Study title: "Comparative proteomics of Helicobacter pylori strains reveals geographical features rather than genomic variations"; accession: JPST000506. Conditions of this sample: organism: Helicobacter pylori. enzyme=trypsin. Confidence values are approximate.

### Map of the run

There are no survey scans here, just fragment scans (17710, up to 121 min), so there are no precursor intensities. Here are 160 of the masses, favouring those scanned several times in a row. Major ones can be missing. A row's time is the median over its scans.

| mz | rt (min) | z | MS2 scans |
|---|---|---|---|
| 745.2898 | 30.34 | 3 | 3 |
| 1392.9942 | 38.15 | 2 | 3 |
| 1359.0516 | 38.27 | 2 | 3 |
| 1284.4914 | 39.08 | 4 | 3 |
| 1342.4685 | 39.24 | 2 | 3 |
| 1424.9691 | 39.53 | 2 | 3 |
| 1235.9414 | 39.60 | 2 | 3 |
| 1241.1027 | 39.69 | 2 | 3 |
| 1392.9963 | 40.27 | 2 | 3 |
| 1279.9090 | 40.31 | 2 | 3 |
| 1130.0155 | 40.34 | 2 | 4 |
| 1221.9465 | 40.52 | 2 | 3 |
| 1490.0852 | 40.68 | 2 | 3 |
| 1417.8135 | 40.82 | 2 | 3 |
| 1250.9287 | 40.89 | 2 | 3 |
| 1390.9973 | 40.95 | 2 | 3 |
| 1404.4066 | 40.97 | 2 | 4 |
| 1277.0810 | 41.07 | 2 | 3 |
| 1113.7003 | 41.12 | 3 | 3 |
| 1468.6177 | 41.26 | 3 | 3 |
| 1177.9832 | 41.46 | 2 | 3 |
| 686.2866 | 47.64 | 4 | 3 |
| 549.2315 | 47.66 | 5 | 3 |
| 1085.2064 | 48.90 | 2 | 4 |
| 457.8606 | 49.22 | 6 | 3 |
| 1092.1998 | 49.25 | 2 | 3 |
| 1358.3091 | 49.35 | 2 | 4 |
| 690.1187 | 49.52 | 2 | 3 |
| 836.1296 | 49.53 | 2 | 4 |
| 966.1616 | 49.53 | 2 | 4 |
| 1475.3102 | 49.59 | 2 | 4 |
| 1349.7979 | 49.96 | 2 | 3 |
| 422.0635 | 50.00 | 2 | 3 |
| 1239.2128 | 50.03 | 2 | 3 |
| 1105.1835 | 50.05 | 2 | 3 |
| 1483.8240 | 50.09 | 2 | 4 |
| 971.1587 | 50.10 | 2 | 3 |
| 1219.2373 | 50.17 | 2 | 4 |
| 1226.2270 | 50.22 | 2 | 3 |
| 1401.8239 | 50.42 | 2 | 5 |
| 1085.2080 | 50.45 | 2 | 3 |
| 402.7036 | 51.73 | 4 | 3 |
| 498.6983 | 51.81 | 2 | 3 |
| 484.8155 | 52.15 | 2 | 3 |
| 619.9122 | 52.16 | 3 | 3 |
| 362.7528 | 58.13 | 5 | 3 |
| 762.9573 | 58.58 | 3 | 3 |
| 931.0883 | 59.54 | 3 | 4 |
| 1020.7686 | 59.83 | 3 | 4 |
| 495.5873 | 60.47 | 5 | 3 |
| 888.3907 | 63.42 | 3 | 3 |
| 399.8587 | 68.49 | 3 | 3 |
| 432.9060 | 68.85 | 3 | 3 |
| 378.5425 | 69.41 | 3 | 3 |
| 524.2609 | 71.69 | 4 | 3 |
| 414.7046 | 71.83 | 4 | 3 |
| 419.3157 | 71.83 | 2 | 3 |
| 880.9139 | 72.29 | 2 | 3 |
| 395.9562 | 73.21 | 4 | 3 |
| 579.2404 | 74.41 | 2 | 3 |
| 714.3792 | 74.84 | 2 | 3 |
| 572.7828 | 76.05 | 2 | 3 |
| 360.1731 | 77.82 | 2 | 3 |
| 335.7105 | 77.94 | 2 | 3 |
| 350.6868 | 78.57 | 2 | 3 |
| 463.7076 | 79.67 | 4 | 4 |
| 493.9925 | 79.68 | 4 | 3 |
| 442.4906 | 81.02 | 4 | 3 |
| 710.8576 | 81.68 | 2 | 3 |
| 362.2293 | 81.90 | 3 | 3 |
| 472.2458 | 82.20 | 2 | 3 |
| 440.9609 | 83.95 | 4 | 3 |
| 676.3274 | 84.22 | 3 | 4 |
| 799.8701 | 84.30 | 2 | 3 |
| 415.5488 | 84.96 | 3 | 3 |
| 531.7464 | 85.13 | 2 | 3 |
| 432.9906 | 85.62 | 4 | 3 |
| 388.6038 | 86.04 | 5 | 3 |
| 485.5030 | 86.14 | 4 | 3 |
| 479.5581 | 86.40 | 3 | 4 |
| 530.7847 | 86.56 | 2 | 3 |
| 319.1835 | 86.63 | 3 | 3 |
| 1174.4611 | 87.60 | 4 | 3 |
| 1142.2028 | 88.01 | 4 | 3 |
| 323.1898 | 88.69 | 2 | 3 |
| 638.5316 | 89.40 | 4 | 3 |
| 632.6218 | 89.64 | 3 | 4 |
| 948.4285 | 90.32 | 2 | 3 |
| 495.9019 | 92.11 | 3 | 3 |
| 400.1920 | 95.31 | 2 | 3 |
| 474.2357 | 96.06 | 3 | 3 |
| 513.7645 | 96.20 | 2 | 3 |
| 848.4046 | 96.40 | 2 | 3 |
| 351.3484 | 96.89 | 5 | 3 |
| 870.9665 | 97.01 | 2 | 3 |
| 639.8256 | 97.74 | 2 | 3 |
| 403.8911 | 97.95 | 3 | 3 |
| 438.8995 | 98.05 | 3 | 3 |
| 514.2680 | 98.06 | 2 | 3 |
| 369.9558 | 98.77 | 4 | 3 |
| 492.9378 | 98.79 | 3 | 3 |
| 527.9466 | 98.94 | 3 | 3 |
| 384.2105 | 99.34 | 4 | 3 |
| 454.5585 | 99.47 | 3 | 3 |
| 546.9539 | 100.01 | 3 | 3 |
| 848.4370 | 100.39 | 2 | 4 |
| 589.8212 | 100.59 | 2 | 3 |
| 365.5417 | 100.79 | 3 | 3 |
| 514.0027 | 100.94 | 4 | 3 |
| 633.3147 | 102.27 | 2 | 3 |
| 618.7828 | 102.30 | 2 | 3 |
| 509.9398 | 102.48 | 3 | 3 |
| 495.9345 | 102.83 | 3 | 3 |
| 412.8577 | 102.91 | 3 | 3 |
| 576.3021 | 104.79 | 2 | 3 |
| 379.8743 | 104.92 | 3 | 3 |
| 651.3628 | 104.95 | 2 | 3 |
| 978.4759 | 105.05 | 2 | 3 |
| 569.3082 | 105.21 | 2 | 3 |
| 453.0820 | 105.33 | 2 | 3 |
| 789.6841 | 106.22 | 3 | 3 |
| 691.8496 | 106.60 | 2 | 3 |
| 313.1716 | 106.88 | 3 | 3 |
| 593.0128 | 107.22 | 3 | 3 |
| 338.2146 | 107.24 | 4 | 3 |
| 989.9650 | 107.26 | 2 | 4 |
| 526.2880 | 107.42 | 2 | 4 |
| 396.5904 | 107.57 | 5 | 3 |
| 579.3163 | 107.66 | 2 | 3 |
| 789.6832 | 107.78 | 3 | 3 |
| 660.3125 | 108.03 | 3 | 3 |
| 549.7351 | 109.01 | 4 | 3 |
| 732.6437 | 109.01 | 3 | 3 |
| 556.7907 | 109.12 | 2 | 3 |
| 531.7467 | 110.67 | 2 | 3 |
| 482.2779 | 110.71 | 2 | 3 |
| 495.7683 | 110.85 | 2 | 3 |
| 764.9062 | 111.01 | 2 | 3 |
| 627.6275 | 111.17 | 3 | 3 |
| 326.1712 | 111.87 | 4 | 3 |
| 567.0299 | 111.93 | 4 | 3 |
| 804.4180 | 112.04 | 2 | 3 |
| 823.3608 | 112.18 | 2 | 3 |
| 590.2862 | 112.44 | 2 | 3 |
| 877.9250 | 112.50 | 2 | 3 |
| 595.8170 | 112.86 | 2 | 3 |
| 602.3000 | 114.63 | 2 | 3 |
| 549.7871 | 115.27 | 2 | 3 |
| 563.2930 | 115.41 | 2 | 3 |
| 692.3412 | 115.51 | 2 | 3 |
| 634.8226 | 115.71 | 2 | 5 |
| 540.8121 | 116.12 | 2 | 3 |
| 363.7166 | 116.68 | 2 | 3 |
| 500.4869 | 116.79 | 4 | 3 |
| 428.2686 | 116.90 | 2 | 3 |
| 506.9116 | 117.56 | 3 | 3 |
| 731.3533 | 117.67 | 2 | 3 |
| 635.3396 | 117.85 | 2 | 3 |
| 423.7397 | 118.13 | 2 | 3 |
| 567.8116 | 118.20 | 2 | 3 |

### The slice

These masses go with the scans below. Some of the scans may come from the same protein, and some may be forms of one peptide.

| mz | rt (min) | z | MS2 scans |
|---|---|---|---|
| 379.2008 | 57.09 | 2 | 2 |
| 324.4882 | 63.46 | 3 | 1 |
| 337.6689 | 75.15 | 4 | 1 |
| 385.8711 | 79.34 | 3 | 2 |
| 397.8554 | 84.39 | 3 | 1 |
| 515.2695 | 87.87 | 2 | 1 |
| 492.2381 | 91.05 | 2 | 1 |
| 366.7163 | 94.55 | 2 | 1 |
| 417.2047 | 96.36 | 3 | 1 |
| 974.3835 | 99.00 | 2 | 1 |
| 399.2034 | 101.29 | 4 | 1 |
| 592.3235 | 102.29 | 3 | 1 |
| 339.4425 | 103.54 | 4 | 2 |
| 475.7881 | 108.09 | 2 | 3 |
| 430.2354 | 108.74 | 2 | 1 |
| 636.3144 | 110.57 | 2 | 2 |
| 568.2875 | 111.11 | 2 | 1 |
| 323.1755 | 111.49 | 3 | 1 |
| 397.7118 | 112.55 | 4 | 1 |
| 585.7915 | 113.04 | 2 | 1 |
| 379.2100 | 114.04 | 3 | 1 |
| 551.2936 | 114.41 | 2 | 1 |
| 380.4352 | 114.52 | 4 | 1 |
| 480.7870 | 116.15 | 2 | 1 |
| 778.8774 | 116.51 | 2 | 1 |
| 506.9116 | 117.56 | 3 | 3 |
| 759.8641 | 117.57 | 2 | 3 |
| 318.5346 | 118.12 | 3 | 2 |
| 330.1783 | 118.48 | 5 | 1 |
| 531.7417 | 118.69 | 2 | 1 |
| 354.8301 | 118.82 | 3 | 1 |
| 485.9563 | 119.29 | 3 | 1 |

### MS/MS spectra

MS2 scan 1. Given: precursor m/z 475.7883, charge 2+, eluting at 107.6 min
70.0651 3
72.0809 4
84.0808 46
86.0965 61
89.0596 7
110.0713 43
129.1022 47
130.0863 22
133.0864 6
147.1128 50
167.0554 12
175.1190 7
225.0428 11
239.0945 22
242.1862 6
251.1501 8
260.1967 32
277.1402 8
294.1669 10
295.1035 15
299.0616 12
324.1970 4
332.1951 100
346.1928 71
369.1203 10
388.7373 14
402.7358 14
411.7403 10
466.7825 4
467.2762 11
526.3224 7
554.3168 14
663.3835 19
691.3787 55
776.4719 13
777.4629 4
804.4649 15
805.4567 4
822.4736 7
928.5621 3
Sequence: HRLFHLK
Conf.: 0.90
From: Acetone carboxylase subunit beta (BB406_06760, A0AAE5P038)
Interpreted peaks: 84.08 is imm K-NH3, 86.10 is imm L/I, 110.07 is imm H, 129.10 is y1-H2O, 130.09 is y1-NH3, 147.11 is y1, 242.19 is y2-H2O, 251.15 is int. HL, 260.20 is y2, 277.14 is b2-NH3, 294.17 is b2, 346.19 is b5++, 402.74 is b6++, 466.78 is p-H2O++, 467.28 is p-NH3++, 526.32 is a4, 554.32 is b4, 663.38 is a5, 691.38 is b5, 776.47 is a6, 804.46 is b6

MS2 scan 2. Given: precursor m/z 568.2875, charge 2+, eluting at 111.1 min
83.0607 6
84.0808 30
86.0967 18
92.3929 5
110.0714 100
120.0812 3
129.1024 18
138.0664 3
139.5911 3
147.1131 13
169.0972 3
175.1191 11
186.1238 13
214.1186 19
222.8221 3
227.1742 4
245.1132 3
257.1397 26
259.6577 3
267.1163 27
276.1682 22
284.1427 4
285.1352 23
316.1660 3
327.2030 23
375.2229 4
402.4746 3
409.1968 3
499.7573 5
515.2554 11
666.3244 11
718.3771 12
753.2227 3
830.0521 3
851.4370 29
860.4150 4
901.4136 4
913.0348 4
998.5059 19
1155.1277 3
Sequence: HFK[+57.0215]FNETR
Conf.: 0.75
From: Polyisoprenoid-binding protein (HK440_07125, A0A0J8GYW4), if the peptide is right
Interpreted peaks: 110.07 is imm H, 120.08 is imm F, 175.12 is y1, 257.14 is a2, 276.17 is y2, 285.14 is b2, 499.76 is y7++, 666.32 is y5, 851.44 is y6, 860.42 is b6, 998.51 is y7

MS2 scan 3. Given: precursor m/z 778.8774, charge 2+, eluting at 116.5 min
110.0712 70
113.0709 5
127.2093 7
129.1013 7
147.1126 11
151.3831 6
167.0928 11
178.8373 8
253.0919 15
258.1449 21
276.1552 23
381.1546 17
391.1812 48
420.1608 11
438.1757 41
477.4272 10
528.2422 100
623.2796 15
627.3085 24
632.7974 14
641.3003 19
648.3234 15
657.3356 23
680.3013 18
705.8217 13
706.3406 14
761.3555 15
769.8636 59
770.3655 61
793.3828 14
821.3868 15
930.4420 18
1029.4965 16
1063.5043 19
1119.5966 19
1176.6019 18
Sequence: ENHLEIH[+57.0215]VHDEK
Conf.: 0.50
Other possibilities: ENH[+57.0215]LEIHVHDEK 0.20
From: Cytosol aminopeptidase (pepA, O25294), if the peptide is right
Interpreted peaks under the best match: 110.07 is imm H, 129.10 is y1-H2O, 147.11 is y1, 253.09 is int. HD, 258.14 is y2-H2O, 276.16 is y2, 381.15 is b3, 391.18 is y3, 528.24 is y4, 623.28 is b5, 627.31 is y5, 632.80 is b10-NH3++, 641.30 is b10++, 648.32 is y10-H2O++, 657.34 is y10++, 705.82 is b11++, 769.86 is p-H2O++, 770.37 is p-NH3++, 821.39 is y6, 930.44 is b7, 1029.50 is b8, 1063.50 is y8, 1176.60 is y9

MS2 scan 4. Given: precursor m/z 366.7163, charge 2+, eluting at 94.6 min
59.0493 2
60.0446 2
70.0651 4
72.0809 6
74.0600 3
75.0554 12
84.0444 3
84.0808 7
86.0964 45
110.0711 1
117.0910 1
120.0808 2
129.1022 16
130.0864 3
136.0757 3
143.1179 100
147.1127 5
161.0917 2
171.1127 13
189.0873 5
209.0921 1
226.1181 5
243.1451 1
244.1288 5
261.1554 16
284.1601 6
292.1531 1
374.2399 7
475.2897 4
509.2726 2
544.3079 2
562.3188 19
Sequence: GISTLNK
Conf.: 0.99
From: a variant or close relative of Chemotaxis protein (BB406_02945, A0AAE5U7Q5)
Interpreted peaks: 60.04 is imm S, 74.06 is imm T, 84.08 is imm K-NH3, 86.10 is imm L/I, 129.10 is y1-H2O, 130.09 is y1-NH3, 143.12 is a2, 147.11 is y1, 161.09 is int. ST-CO, 171.11 is b2, 189.09 is int. ST, 243.15 is y2-H2O, 244.13 is y2-NH3, 261.16 is y2, 374.24 is y3, 475.29 is y4, 544.31 is y5-H2O, 562.32 is y5

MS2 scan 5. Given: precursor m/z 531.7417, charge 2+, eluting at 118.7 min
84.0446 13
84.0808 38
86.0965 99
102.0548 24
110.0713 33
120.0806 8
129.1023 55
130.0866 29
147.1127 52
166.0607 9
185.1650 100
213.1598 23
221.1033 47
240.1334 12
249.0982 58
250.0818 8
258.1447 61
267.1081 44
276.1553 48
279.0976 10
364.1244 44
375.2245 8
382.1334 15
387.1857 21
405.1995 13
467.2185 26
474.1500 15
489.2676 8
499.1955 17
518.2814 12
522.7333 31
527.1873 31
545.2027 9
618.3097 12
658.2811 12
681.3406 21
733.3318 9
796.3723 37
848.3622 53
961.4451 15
Sequence: EHDYLEEK
Conf.: 0.99
From: a variant or close relative of Helix-turn-helix domain-containing protein (C2R72_04895, A0A2T6VHI6)
Interpreted peaks: 84.04 is imm E-H2O, 84.08 is imm K-NH3, 86.10 is imm L/I, 102.05 is a1, 110.07 is imm H, 129.10 is y1-H2O, 130.09 is y1-NH3, 147.11 is y1, 249.10 is b2-H2O, 258.14 is y2-H2O, 267.11 is b2, 276.16 is y2, 279.10 is int. DY, 364.12 is b3-H2O, 382.13 is b3, 387.19 is y3-H2O, 405.20 is y3, 467.22 is y7++, 518.28 is y4, 522.73 is p-H2O++, 527.19 is b4-H2O, 545.20 is b4, 658.28 is b5, 681.34 is y5, 796.37 is y6

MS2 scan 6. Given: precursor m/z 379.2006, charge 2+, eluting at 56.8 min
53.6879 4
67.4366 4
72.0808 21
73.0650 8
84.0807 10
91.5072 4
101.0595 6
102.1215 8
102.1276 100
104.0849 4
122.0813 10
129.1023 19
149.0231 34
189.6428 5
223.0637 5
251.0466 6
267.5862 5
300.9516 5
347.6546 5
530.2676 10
Sequence: no peptide assigned

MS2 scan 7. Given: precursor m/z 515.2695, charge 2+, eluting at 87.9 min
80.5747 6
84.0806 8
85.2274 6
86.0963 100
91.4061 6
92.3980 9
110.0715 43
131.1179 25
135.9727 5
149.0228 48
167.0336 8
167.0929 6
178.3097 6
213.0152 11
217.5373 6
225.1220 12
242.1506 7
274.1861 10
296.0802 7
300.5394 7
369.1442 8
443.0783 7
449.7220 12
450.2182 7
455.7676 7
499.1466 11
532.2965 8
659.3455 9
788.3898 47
Sequence: IQEQVQER
Conf.: 0.45
From: Arginine decarboxylase (BIZ48_05400, A0A1Q9J8H4), if the peptide is right
Interpreted peaks: 86.10 is imm L/I, 225.12 is b2-NH3, 242.15 is b2, 449.72 is y7-H2O++, 450.22 is y7-NH3++, 659.35 is y5, 788.39 is y6

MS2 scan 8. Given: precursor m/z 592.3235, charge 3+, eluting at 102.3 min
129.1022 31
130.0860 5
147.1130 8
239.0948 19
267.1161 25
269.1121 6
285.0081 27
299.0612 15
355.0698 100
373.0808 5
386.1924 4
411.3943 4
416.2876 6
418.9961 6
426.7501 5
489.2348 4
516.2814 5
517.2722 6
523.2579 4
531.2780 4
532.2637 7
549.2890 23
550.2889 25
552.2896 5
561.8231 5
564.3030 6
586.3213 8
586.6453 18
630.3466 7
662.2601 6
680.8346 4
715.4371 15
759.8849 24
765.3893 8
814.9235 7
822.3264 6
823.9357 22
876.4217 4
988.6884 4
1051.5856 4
Sequence: KKGSDHAAQHGIELGVK
Conf.: 0.99
From: Adhesin-binding fucosylated histo-blood group antigen (babB, Q7WV77)
Interpreted peaks: 129.10 is b2++, 130.09 is y1-NH3, 147.11 is y1, 416.29 is y4, 426.75 is y8++, 516.28 is b5, 561.82 is y11++, 586.32 is p-H2O+++, 586.65 is p-NH3+++, 630.35 is y12++, 715.44 is y7, 759.88 is y15++, 765.39 is b15++, 814.92 is b16++, 823.94 is y16++, 1051.59 is y10

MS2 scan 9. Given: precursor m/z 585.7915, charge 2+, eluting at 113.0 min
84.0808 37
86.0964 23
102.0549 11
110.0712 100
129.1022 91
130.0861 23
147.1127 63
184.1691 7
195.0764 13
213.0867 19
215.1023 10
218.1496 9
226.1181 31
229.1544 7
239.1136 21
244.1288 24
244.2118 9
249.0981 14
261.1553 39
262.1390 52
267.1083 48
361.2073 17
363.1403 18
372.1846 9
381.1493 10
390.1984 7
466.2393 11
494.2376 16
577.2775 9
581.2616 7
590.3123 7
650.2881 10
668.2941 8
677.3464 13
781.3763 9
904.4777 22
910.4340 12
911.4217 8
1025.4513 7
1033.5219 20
Sequence: HENISSLENK
Conf.: 0.99
From: Uncharacterized protein (AA973_07015, A0A1A9HA58)
Interpreted peaks: 84.08 is imm K-NH3, 86.10 is imm L/I, 102.05 is imm E, 110.07 is imm H, 129.10 is y1-H2O, 130.09 is y1-NH3, 147.11 is y1, 239.11 is a2, 244.13 is y2-NH3, 249.10 is b2-H2O, 261.16 is y2, 267.11 is b2, 363.14 is b3-H2O, 372.18 is y3-H2O, 381.15 is b3, 390.20 is y3, 466.24 is a4, 494.24 is b4, 577.28 is p-NH3++, 581.26 is b5, 590.31 is y5, 650.29 is b6-H2O, 668.29 is b6, 677.35 is y6, 781.38 is b7, 904.48 is y8, 910.43 is b8, 1033.52 is y9

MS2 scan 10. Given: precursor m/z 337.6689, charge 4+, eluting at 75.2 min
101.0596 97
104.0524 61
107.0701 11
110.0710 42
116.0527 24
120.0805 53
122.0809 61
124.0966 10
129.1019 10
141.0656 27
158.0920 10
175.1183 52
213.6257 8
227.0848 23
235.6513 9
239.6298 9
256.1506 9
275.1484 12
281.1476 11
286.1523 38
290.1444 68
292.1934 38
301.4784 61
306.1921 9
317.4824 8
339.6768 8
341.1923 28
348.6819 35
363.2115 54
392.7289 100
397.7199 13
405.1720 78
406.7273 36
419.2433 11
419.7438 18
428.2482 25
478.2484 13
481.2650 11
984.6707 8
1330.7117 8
Sequence: RRGQINSMDDR
Conf.: 0.99
From: Elongation factor G (fusA, P56002)
Interpreted peaks: 104.05 is imm M, 158.09 is y1-NH3, 175.12 is y1, 290.14 is y2, 306.19 is b5++, 363.21 is b6++, 397.72 is b7-H2O++, 405.17 is y3, 406.73 is b7++, 481.27 is b4-NH3

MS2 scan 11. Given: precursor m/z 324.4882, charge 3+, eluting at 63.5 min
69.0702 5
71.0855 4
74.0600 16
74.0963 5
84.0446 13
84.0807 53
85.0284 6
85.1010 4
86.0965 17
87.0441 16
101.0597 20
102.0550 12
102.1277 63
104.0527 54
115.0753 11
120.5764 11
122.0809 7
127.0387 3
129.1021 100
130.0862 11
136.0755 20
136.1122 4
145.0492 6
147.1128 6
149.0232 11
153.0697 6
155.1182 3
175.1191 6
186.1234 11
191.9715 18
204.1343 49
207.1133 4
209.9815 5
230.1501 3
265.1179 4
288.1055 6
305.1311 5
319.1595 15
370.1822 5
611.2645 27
Sequence: MTKYEDGK
Conf.: 0.98
From: Polyisoprenoid-binding protein (HK440_07125, A0A0J8GYW4)
Interpreted peaks: 74.06 is y1++, 84.04 is imm E-H2O, 84.08 is imm K-NH3, 102.06 is imm E, 104.05 is imm M, 129.10 is y1-H2O, 130.09 is y1-NH3, 136.08 is imm Y, 147.11 is y1, 186.12 is y2-H2O, 204.13 is y2, 319.16 is y3, 370.18 is y6++, 611.26 is y5

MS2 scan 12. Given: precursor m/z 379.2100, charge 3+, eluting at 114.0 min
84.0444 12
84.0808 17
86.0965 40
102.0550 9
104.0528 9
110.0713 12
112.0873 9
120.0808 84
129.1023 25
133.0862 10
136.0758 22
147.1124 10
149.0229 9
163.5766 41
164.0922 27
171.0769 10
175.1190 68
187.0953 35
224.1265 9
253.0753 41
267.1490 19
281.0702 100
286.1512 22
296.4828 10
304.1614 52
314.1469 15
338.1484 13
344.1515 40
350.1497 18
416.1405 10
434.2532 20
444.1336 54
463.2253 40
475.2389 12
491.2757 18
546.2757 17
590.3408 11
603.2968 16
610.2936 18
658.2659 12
Sequence: none found

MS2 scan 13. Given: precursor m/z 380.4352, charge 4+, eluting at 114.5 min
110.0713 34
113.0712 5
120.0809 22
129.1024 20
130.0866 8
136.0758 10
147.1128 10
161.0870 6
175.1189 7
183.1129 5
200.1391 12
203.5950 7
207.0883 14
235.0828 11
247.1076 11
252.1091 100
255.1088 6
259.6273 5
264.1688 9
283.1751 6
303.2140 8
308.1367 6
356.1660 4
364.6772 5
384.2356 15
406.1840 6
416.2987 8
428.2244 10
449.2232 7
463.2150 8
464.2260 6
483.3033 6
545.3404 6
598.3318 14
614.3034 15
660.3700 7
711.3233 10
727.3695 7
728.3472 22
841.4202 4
Sequence: HNPGGTNINWH[+57.0215]SK
Conf.: 0.75
From: Hop family outer membrane protein HopE (hopE, A0A0L0Q522), if the peptide is right
Interpreted peaks: 110.07 is imm H, 129.10 is y1-H2O, 130.09 is y1-NH3, 147.11 is y1, 203.60 is b4++, 235.08 is b2-NH3, 252.11 is b2, 356.17 is y5-NH3++, 364.68 is y5++, 406.18 is b4, 428.22 is y3, 614.30 is y4, 711.32 is y5-NH3, 728.35 is y5

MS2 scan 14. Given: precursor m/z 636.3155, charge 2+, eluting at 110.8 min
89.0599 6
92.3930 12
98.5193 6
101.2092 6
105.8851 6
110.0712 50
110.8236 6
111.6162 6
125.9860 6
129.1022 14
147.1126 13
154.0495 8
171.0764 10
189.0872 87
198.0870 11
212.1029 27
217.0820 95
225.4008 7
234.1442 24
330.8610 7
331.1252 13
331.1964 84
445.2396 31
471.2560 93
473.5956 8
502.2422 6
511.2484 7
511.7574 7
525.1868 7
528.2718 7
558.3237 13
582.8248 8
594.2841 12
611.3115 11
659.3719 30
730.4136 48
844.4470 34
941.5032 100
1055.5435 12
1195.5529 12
Sequence: SENPNATLNPSK
Conf.: 0.99
From: ABC transporter substrate-binding protein (F7218_00975, A0A7K1NYG6)
Interpreted peaks: 129.10 is y1-H2O, 147.11 is y1, 189.09 is a2, 212.10 is int. NP, 217.08 is b2, 234.14 is y2, 331.13 is b3, 331.20 is y3, 445.24 is y4, 471.26 is y9++, 525.19 is b5-NH3, 528.27 is y10++, 558.32 is y5, 611.31 is int. PNATLN, 659.37 is y6, 730.41 is y7, 844.45 is y8, 941.50 is y9, 1055.54 is y10

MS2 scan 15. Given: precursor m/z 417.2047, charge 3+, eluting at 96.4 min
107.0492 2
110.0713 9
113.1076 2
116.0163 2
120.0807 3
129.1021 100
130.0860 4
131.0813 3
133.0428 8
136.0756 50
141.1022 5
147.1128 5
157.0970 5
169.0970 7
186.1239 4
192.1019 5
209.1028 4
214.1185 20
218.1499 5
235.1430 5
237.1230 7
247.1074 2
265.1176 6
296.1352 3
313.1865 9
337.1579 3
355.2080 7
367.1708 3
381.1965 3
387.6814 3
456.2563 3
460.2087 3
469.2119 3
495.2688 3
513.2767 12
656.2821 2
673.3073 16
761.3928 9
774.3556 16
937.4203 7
Sequence: [+57.0215]-VGVYTC[+57.0215]GTHAK
Conf.: 0.85
From: a variant or close relative of Cytosol aminopeptidase (pepA, O25294)
Interpreted peaks: 110.07 is imm H, 129.10 is a1, 130.09 is y1-NH3, 133.04 is imm C(cam), 136.08 is imm Y, 147.11 is y1, 157.10 is b1, 186.12 is a2, 209.10 is int. HA, 214.12 is b2, 218.15 is y2, 237.12 is int. YT-CO, 247.11 is int. YT-H2O, 265.12 is int. YT, 296.14 is int. GTH, 313.19 is b3, 337.16 is y6++, 355.21 is y3, 367.17 is int. GTHA, 387.68 is y7++, 456.26 is y4, 460.21 is y8-H2O++, 469.21 is y8++, 495.27 is y5-H2O, 513.28 is y5, 656.28 is y6-NH3, 673.31 is y6, 774.36 is y7, 937.42 is y8

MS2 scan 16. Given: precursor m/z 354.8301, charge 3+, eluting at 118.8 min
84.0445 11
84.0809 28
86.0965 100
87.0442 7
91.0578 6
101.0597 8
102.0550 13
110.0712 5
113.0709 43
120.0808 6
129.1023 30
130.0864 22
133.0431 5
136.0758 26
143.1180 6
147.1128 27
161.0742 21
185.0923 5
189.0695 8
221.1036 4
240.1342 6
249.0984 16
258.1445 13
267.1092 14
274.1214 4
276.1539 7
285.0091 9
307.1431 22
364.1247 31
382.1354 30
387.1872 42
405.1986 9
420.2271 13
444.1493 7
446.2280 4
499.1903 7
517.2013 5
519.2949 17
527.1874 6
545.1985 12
The same neutral mass as scan 5, at another charge and at about the same time. Shared peaks include that scan's b2, b3, b4, y1, y2 and y3.
Sequence: EHDYLEEK
Conf.: 0.99
From: a variant or close relative of Helix-turn-helix domain-containing protein (C2R72_04895, A0A2T6VHI6)
Interpreted peaks: 84.04 is imm E-H2O, 84.08 is imm K-NH3, 86.10 is imm L/I, 102.06 is a1, 110.07 is imm H, 129.10 is y1-H2O, 130.09 is y1-NH3, 136.08 is imm Y, 147.11 is y1, 249.10 is b2-H2O, 258.14 is y2-H2O, 267.11 is b2, 276.15 is y2, 364.12 is b3-H2O, 382.14 is b3, 387.19 is y3-H2O, 405.20 is y3, 517.20 is a4, 527.19 is b4-H2O, 545.20 is b4

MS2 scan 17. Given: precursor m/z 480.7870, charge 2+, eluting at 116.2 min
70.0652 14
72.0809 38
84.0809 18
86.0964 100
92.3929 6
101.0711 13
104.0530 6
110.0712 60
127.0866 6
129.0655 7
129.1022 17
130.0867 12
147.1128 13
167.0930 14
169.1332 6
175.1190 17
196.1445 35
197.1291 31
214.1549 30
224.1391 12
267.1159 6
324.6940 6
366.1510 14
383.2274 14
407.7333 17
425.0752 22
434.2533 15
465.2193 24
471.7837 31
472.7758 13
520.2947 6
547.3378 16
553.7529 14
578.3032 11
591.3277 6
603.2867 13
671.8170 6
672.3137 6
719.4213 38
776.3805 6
Sequence: QIATIMRK
Conf.: 0.99
From: Lon protease (lon, A0A6F8EKQ1)
Interpreted peaks: 84.08 is imm K-NH3, 86.10 is imm L/I, 101.07 is a1, 104.05 is imm M, 129.10 is y1-H2O, 130.09 is y1-NH3, 147.11 is y1, 214.15 is a2, 224.14 is b2-H2O, 324.69 is y5++, 407.73 is b7++, 434.25 is y3, 471.78 is p-H2O++, 547.34 is y4, 719.42 is y6

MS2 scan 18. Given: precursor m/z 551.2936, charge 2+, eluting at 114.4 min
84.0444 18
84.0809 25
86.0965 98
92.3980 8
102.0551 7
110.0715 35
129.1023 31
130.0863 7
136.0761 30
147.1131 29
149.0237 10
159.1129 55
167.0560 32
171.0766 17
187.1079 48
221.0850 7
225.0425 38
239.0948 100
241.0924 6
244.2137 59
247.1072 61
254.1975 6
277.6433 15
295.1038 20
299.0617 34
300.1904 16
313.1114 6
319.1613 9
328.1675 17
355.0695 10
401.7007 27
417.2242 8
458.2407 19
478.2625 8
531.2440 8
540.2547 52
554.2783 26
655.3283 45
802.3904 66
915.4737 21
Sequence: SVIFTHNQR
Conf.: 0.99
From: Bifunctional diaminohydroxyphosphoribosylaminopyrimidine deaminase/5-amino-6-(5-phosphoribosylamino)uracil reductase (F7209_02475, A0ABD6HHX0)
Interpreted peaks: 84.04 is imm Q-NH3, 86.10 is imm L/I, 110.07 is imm H, 159.11 is a2, 187.11 is b2, 277.64 is y4++, 300.19 is b3, 319.16 is y5-H2O++, 328.17 is y5++, 401.70 is y6++, 417.22 is y3, 458.24 is y7++, 554.28 is y4, 655.33 is y5, 802.39 is y6, 915.47 is y7

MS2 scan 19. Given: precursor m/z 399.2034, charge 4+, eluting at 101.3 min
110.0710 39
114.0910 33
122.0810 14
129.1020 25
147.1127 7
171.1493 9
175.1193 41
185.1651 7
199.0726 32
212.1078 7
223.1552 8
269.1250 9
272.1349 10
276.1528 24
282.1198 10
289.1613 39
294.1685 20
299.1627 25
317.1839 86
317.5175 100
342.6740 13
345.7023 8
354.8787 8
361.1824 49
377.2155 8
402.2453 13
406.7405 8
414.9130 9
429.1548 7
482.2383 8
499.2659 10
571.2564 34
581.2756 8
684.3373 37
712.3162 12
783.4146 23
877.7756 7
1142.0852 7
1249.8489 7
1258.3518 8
Sequence: RHEGTMVVISH[+57.0215]DR
Conf.: 0.70
From: Probable ATP-binding protein YbiT (B0X41_02660, A0AB36KGP9), if the peptide is right
Interpreted peaks: 110.07 is imm H, 175.12 is y1, 212.11 is b3++, 272.13 is y2-H2O, 276.15 is b2-H2O, 294.17 is b2, 342.67 is y5++, 571.26 is y4, 581.28 is b5, 684.34 is y5, 712.32 is b6, 783.41 is y6

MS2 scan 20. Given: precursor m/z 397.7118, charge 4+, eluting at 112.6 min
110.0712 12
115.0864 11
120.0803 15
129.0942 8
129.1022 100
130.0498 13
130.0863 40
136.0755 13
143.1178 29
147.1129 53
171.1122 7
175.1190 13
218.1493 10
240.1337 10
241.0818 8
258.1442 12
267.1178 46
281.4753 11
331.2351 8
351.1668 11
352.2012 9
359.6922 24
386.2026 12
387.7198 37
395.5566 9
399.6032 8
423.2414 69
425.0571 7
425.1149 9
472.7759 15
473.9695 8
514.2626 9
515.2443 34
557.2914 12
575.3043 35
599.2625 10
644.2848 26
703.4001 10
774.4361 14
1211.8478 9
Sequence: KEQEEVAAKEDALK
Conf.: 0.99
From: Type IV secretion system apparatus protein CagM (cagM, A0AB37UXI4)
Interpreted peaks: 129.10 is y1-H2O, 130.09 is y1-NH3, 143.12 is int. VA-CO, 147.11 is y1, 171.11 is int. VA, 240.13 is b2-H2O, 258.14 is b2, 331.24 is y3, 352.20 is y6++, 386.20 is b3, 387.72 is y7++, 423.24 is y8++, 472.78 is y9++, 515.24 is b4, 557.29 is y5-H2O, 575.30 is y5, 644.28 is b5, 703.40 is y6, 774.44 is y7

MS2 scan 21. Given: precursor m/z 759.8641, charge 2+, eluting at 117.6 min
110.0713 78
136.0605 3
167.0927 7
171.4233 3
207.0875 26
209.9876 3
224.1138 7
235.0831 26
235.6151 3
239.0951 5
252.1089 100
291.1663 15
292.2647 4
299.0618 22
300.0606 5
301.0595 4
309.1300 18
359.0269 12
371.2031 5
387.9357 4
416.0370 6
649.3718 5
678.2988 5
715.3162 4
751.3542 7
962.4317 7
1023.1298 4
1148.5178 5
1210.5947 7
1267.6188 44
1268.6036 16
Sequence: unknown

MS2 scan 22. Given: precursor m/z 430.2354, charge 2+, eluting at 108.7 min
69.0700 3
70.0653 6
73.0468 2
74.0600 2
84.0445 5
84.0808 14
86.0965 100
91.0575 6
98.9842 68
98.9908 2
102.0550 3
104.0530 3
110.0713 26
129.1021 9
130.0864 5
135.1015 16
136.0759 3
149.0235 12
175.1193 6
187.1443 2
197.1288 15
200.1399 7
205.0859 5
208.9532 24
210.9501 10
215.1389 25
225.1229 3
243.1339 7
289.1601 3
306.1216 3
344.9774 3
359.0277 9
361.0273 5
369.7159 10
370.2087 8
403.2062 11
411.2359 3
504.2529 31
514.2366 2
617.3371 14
Sequence: ELLTNNR
Conf.: 0.98
From: Nucleoside triphosphate pyrophosphatase (maf, A0AAE7TRA8)
Interpreted peaks: 74.06 is imm T, 84.04 is imm E-H2O, 86.10 is imm L/I, 102.06 is a1, 175.12 is y1, 215.14 is a2, 225.12 is b2-H2O, 243.13 is b2, 289.16 is y2, 403.21 is y3, 504.25 is y4, 617.34 is y5

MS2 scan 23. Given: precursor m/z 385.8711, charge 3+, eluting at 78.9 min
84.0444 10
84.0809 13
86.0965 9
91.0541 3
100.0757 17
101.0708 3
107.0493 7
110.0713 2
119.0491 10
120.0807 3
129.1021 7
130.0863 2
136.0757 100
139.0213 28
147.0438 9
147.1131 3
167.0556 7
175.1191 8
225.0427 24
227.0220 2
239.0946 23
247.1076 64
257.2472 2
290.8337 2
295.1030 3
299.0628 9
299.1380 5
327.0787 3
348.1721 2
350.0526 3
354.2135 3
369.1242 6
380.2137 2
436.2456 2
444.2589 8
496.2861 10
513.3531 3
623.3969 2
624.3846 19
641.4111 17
Sequence: no peptide assigned

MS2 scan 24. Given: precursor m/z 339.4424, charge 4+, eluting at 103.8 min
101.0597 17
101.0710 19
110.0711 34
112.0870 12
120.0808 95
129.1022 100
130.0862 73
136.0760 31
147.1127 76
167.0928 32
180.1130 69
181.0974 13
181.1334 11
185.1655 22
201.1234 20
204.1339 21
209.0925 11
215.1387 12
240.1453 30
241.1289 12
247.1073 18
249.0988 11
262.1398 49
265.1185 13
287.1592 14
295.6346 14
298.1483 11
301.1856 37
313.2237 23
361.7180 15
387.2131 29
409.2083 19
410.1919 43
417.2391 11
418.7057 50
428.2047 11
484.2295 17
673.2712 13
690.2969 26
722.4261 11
Sequence: IVEYQH[+57.0215]VKPGK
Conf.: 0.25
Other possibilities: IVEYQHVK[+57.0215]PGK 0.10
From: Elongation factor P (efp, P56004), if the peptide is right
Interpreted peaks under the best match: 101.07 is imm Q, 110.07 is imm H, 129.10 is y1-H2O, 130.09 is y1-NH3, 136.08 is imm Y, 147.11 is y1, 185.17 is a2, 204.13 is y2, 301.19 is y3, 361.72 is y6++, 417.24 is y7-NH3++, 722.43 is y6

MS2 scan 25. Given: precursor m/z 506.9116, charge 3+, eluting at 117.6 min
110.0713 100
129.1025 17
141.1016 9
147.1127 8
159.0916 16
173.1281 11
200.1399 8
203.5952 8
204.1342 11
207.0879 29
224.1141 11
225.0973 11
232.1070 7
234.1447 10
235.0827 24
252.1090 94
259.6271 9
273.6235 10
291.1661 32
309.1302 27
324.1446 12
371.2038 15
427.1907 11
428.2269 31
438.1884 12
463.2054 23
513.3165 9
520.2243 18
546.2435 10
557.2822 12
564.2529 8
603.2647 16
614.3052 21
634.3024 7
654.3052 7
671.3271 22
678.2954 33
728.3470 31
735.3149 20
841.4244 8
Sequence: HNPGGTNINWH[+57.0215]SK
Conf.: 0.65
From: Hop family outer membrane protein HopE (hopE, A0A0L0Q522), if the peptide is right
Interpreted peaks: 110.07 is imm H, 129.10 is y1-H2O, 147.11 is y1, 159.09 is imm W, 203.60 is b4++, 224.11 is a2, 232.11 is b5++, 234.14 is y2, 235.08 is b2-NH3, 252.11 is b2, 273.62 is b6-H2O++, 427.19 is int. PGGTN, 428.23 is y3, 463.21 is b5, 546.24 is b6-H2O, 564.25 is b6, 614.31 is y4, 678.30 is b7, 728.35 is y5, 841.42 is y6

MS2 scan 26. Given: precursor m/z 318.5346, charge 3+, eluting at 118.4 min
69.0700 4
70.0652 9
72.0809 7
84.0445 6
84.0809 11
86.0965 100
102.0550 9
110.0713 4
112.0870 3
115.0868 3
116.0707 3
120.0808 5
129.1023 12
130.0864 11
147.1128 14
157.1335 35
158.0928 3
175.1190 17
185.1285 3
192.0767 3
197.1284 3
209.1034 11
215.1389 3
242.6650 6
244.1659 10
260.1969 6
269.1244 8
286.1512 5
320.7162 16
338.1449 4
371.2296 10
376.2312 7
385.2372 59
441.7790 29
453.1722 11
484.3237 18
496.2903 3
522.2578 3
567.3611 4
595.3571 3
Sequence: AIERPLVR
Conf.: 0.99
From: Lon protease (lon, A0A6F8EKQ1)
Interpreted peaks: 70.07 is imm P, 72.08 is imm V, 84.04 is imm E-H2O, 86.10 is imm L/I, 102.06 is imm E, 112.09 is imm R-NH3, 157.13 is a2, 158.09 is y1-NH3, 175.12 is y1, 185.13 is b2, 242.67 is y4++, 286.15 is int. ER, 320.72 is y5++, 376.23 is y6-H2O++, 385.24 is y6++, 441.78 is y7++, 484.32 is y4, 496.29 is int. IERP

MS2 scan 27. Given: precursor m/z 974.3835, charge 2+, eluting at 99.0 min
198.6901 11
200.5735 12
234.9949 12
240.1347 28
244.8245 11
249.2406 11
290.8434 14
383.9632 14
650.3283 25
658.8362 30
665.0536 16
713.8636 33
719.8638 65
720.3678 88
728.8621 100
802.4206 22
Sequence: none found

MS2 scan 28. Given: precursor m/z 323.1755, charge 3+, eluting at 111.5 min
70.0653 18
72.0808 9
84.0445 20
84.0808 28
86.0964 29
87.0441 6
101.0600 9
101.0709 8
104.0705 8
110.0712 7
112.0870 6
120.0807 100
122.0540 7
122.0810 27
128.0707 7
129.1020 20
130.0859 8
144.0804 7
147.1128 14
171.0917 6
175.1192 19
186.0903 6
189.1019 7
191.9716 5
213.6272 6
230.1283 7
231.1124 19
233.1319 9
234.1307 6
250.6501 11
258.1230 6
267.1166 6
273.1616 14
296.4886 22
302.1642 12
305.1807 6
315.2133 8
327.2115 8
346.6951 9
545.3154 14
Sequence: QFFGQK[+57.0215]R
Conf.: 0.55
From: a variant or close relative of HopQ (hopQ, Q3KRX1), if the peptide is right
Interpreted peaks: 84.04 is imm Q-NH3, 101.07 is a1, 112.09 is imm R-NH3, 120.08 is imm F, 175.12 is y1, 258.12 is b2-H2O, 273.16 is y4++, 346.70 is y5++, 545.32 is y4

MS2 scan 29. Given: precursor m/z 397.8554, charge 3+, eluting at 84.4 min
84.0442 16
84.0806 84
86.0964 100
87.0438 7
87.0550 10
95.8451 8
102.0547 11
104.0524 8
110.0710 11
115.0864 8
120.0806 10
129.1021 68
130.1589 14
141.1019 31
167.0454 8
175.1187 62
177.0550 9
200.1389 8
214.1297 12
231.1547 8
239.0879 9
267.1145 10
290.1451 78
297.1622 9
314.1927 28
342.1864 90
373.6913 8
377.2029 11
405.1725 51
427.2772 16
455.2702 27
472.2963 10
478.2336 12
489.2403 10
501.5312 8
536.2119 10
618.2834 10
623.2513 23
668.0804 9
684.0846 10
Compared with scan 10, the neutral mass is about 156.10 Da lighter. Shared peaks include scan 10's y1, y2 and y3.
Sequence: RGQINSMDDR
Conf.: 0.99
From: Elongation factor G (fusA, P56002)
Interpreted peaks: 84.04 is imm Q-NH3, 86.10 is imm L/I, 87.06 is imm N, 104.05 is imm M, 175.12 is y1, 214.13 is b2, 290.15 is y2, 314.19 is a3, 342.19 is b3, 405.17 is y3, 427.28 is a4, 455.27 is b4, 536.21 is y4

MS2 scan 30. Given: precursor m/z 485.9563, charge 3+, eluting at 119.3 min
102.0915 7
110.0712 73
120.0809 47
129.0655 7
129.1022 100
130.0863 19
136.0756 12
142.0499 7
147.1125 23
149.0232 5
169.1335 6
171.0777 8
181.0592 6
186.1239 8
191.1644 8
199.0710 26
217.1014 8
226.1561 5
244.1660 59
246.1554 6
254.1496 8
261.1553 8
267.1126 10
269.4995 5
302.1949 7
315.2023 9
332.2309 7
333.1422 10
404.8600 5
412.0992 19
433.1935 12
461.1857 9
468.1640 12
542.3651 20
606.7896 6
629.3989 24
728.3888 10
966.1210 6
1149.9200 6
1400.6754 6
Sequence: KAIEAQSVSPLK[+57.0215]K
Conf.: 0.40
From: a variant or close relative of Uncharacterized protein (AA973_07015, A0A1A9HA58), if the peptide is right
Interpreted peaks: 129.10 is y1-H2O, 130.09 is y1-NH3, 147.11 is y1, 315.20 is y5++, 332.23 is y2, 542.37 is y4, 629.40 is y5, 728.39 is b7

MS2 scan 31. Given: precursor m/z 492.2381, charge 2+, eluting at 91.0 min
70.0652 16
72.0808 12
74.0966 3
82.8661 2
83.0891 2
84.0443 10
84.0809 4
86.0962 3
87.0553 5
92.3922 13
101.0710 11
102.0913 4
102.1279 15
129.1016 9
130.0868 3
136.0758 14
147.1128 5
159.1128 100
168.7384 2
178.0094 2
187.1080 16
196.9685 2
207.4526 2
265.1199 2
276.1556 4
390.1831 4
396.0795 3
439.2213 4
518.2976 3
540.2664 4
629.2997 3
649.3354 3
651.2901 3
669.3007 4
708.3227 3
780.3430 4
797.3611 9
Sequence: SVQETYEK
Conf.: 0.99
From: Chemotaxis protein (BB406_02945, A0AAE5U7Q5)
Interpreted peaks: 72.08 is imm V, 84.04 is imm E-H2O, 84.08 is imm K-NH3, 101.07 is imm Q, 129.10 is y1-H2O, 130.09 is y1-NH3, 136.08 is imm Y, 147.11 is y1, 159.11 is a2, 187.11 is b2, 265.12 is int. TY, 276.16 is y2, 390.18 is y6-H2O++, 439.22 is y3, 540.27 is y4, 651.29 is y5-H2O, 669.30 is y5, 708.32 is b6, 780.34 is y6-NH3, 797.36 is y6

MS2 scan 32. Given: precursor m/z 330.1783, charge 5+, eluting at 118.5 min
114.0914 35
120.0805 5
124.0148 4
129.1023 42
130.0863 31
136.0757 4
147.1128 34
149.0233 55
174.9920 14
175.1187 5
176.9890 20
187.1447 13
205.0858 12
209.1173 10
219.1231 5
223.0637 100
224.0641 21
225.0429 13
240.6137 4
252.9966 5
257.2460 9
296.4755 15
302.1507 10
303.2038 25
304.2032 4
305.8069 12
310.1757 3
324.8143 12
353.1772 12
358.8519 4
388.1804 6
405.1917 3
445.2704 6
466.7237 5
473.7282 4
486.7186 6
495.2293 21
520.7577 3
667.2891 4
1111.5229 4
Sequence: KGSDHAAQHGIELGVK
Conf.: 0.85
From: Adhesin-binding fucosylated histo-blood group antigen (babB, Q7WV77)
Interpreted peaks: 129.10 is y1-H2O, 130.09 is y1-NH3, 147.11 is y1, 303.20 is y3, 388.18 is b4, 466.72 is b9++, 486.72 is b10-NH3++, 495.23 is b10++

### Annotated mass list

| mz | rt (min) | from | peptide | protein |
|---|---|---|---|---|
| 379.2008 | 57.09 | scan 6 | unknown | - |
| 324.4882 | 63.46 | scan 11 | MTKYEDGK | Polyisoprenoid-binding protein (A0A0J8GYW4) |
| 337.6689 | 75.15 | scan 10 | RRGQINSMDDR | fusA |
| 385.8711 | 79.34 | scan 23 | unknown | - |
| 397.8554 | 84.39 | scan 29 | RGQINSMDDR | fusA |
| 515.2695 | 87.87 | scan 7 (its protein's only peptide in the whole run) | IQEQVQER (only a guess) | Arginine decarboxylase (A0A1Q9J8H4), if the peptide is right (rests on one peptide) |
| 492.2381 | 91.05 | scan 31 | SVQETYEK | Chemotaxis protein (A0AAE5U7Q5) |
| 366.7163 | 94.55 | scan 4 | GISTLNK | a variant or close relative of Chemotaxis protein (A0AAE5U7Q5) |
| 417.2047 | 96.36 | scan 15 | [+57.0215]-VGVYTC[+57.0215]GTHAK | a variant or close relative of pepA |
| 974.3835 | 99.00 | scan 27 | unknown | - |
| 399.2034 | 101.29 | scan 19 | RHEGTMVVISH[+57.0215]DR (uncertain) | Probable ATP-binding protein YbiT (A0AB36KGP9), if the peptide is right |
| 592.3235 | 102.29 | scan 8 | KKGSDHAAQHGIELGVK | babB |
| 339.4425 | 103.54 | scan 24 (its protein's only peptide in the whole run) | IVEYQH[+57.0215]VKPGK (only a guess) | efp, if the peptide is right (rests on one peptide) |
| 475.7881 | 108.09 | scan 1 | HRLFHLK | Acetone carboxylase subunit beta (A0AAE5P038) |
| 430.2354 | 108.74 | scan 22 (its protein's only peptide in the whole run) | ELLTNNR | maf (rests on one peptide) |
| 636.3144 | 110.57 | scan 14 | SENPNATLNPSK | ABC transporter substrate-binding protein (A0A7K1NYG6) |
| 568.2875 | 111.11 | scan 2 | HFK[+57.0215]FNETR (uncertain) | Polyisoprenoid-binding protein (A0A0J8GYW4), if the peptide is right |
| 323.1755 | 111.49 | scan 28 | QFFGQK[+57.0215]R (uncertain) | a variant or close relative of hopQ, if the peptide is right |
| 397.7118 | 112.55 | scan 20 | KEQEEVAAKEDALK | cagM |
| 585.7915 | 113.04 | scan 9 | HENISSLENK | Uncharacterized protein (A0A1A9HA58) |
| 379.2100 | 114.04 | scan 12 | unknown | - |
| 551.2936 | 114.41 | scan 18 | SVIFTHNQR | Bifunctional diaminohydroxyphosphoribosylaminopyrimidine deaminase/5-amino-6-(5-phosphoribosylamino)uracil reductase (A0ABD6HHX0) |
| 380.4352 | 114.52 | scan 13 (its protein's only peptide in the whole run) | HNPGGTNINWH[+57.0215]SK (uncertain) | hopE, if the peptide is right (rests on one peptide) |
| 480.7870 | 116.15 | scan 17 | QIATIMRK | lon |
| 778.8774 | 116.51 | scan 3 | ENHLEIH[+57.0215]VHDEK (only a guess) | pepA, if the peptide is right |
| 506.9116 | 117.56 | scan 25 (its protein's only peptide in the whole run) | HNPGGTNINWH[+57.0215]SK (uncertain) | hopE, if the peptide is right (rests on one peptide) |
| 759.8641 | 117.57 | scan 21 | unknown | - |
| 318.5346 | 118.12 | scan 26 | AIERPLVR | lon |
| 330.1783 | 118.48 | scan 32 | KGSDHAAQHGIELGVK | babB |
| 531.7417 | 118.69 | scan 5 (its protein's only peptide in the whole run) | EHDYLEEK | a variant or close relative of Helix-turn-helix domain-containing protein (A0A2T6VHI6) (rests on one peptide) |
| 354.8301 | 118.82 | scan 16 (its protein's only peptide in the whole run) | EHDYLEEK | a variant or close relative of Helix-turn-helix domain-containing protein (A0A2T6VHI6) (rests on one peptide) |
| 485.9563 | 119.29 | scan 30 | KAIEAQSVSPLK[+57.0215]K (only a guess) | a variant or close relative of Uncharacterized protein (A0A1A9HA58), if the peptide is right |

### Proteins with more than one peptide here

- Scans 4 and 31: 2 peptides of Chemotaxis protein (BB406_02945, A0AAE5U7Q5) or of its close relatives.
- Scans 8 and 32: 2 peptides of Adhesin-binding fucosylated histo-blood group antigen (babB, Q7WV77). These scans cover residues 693-709 of its 734 residues.
- Scans 10 and 29: 2 peptides of Elongation factor G (fusA, P56002). These scans cover residues 626-636 of its 692 residues.
- Scans 17 and 26: 2 peptides of Lon protease (lon, A0A6F8EKQ1). These scans cover residues 383-390 and 559-566 of its 834 residues.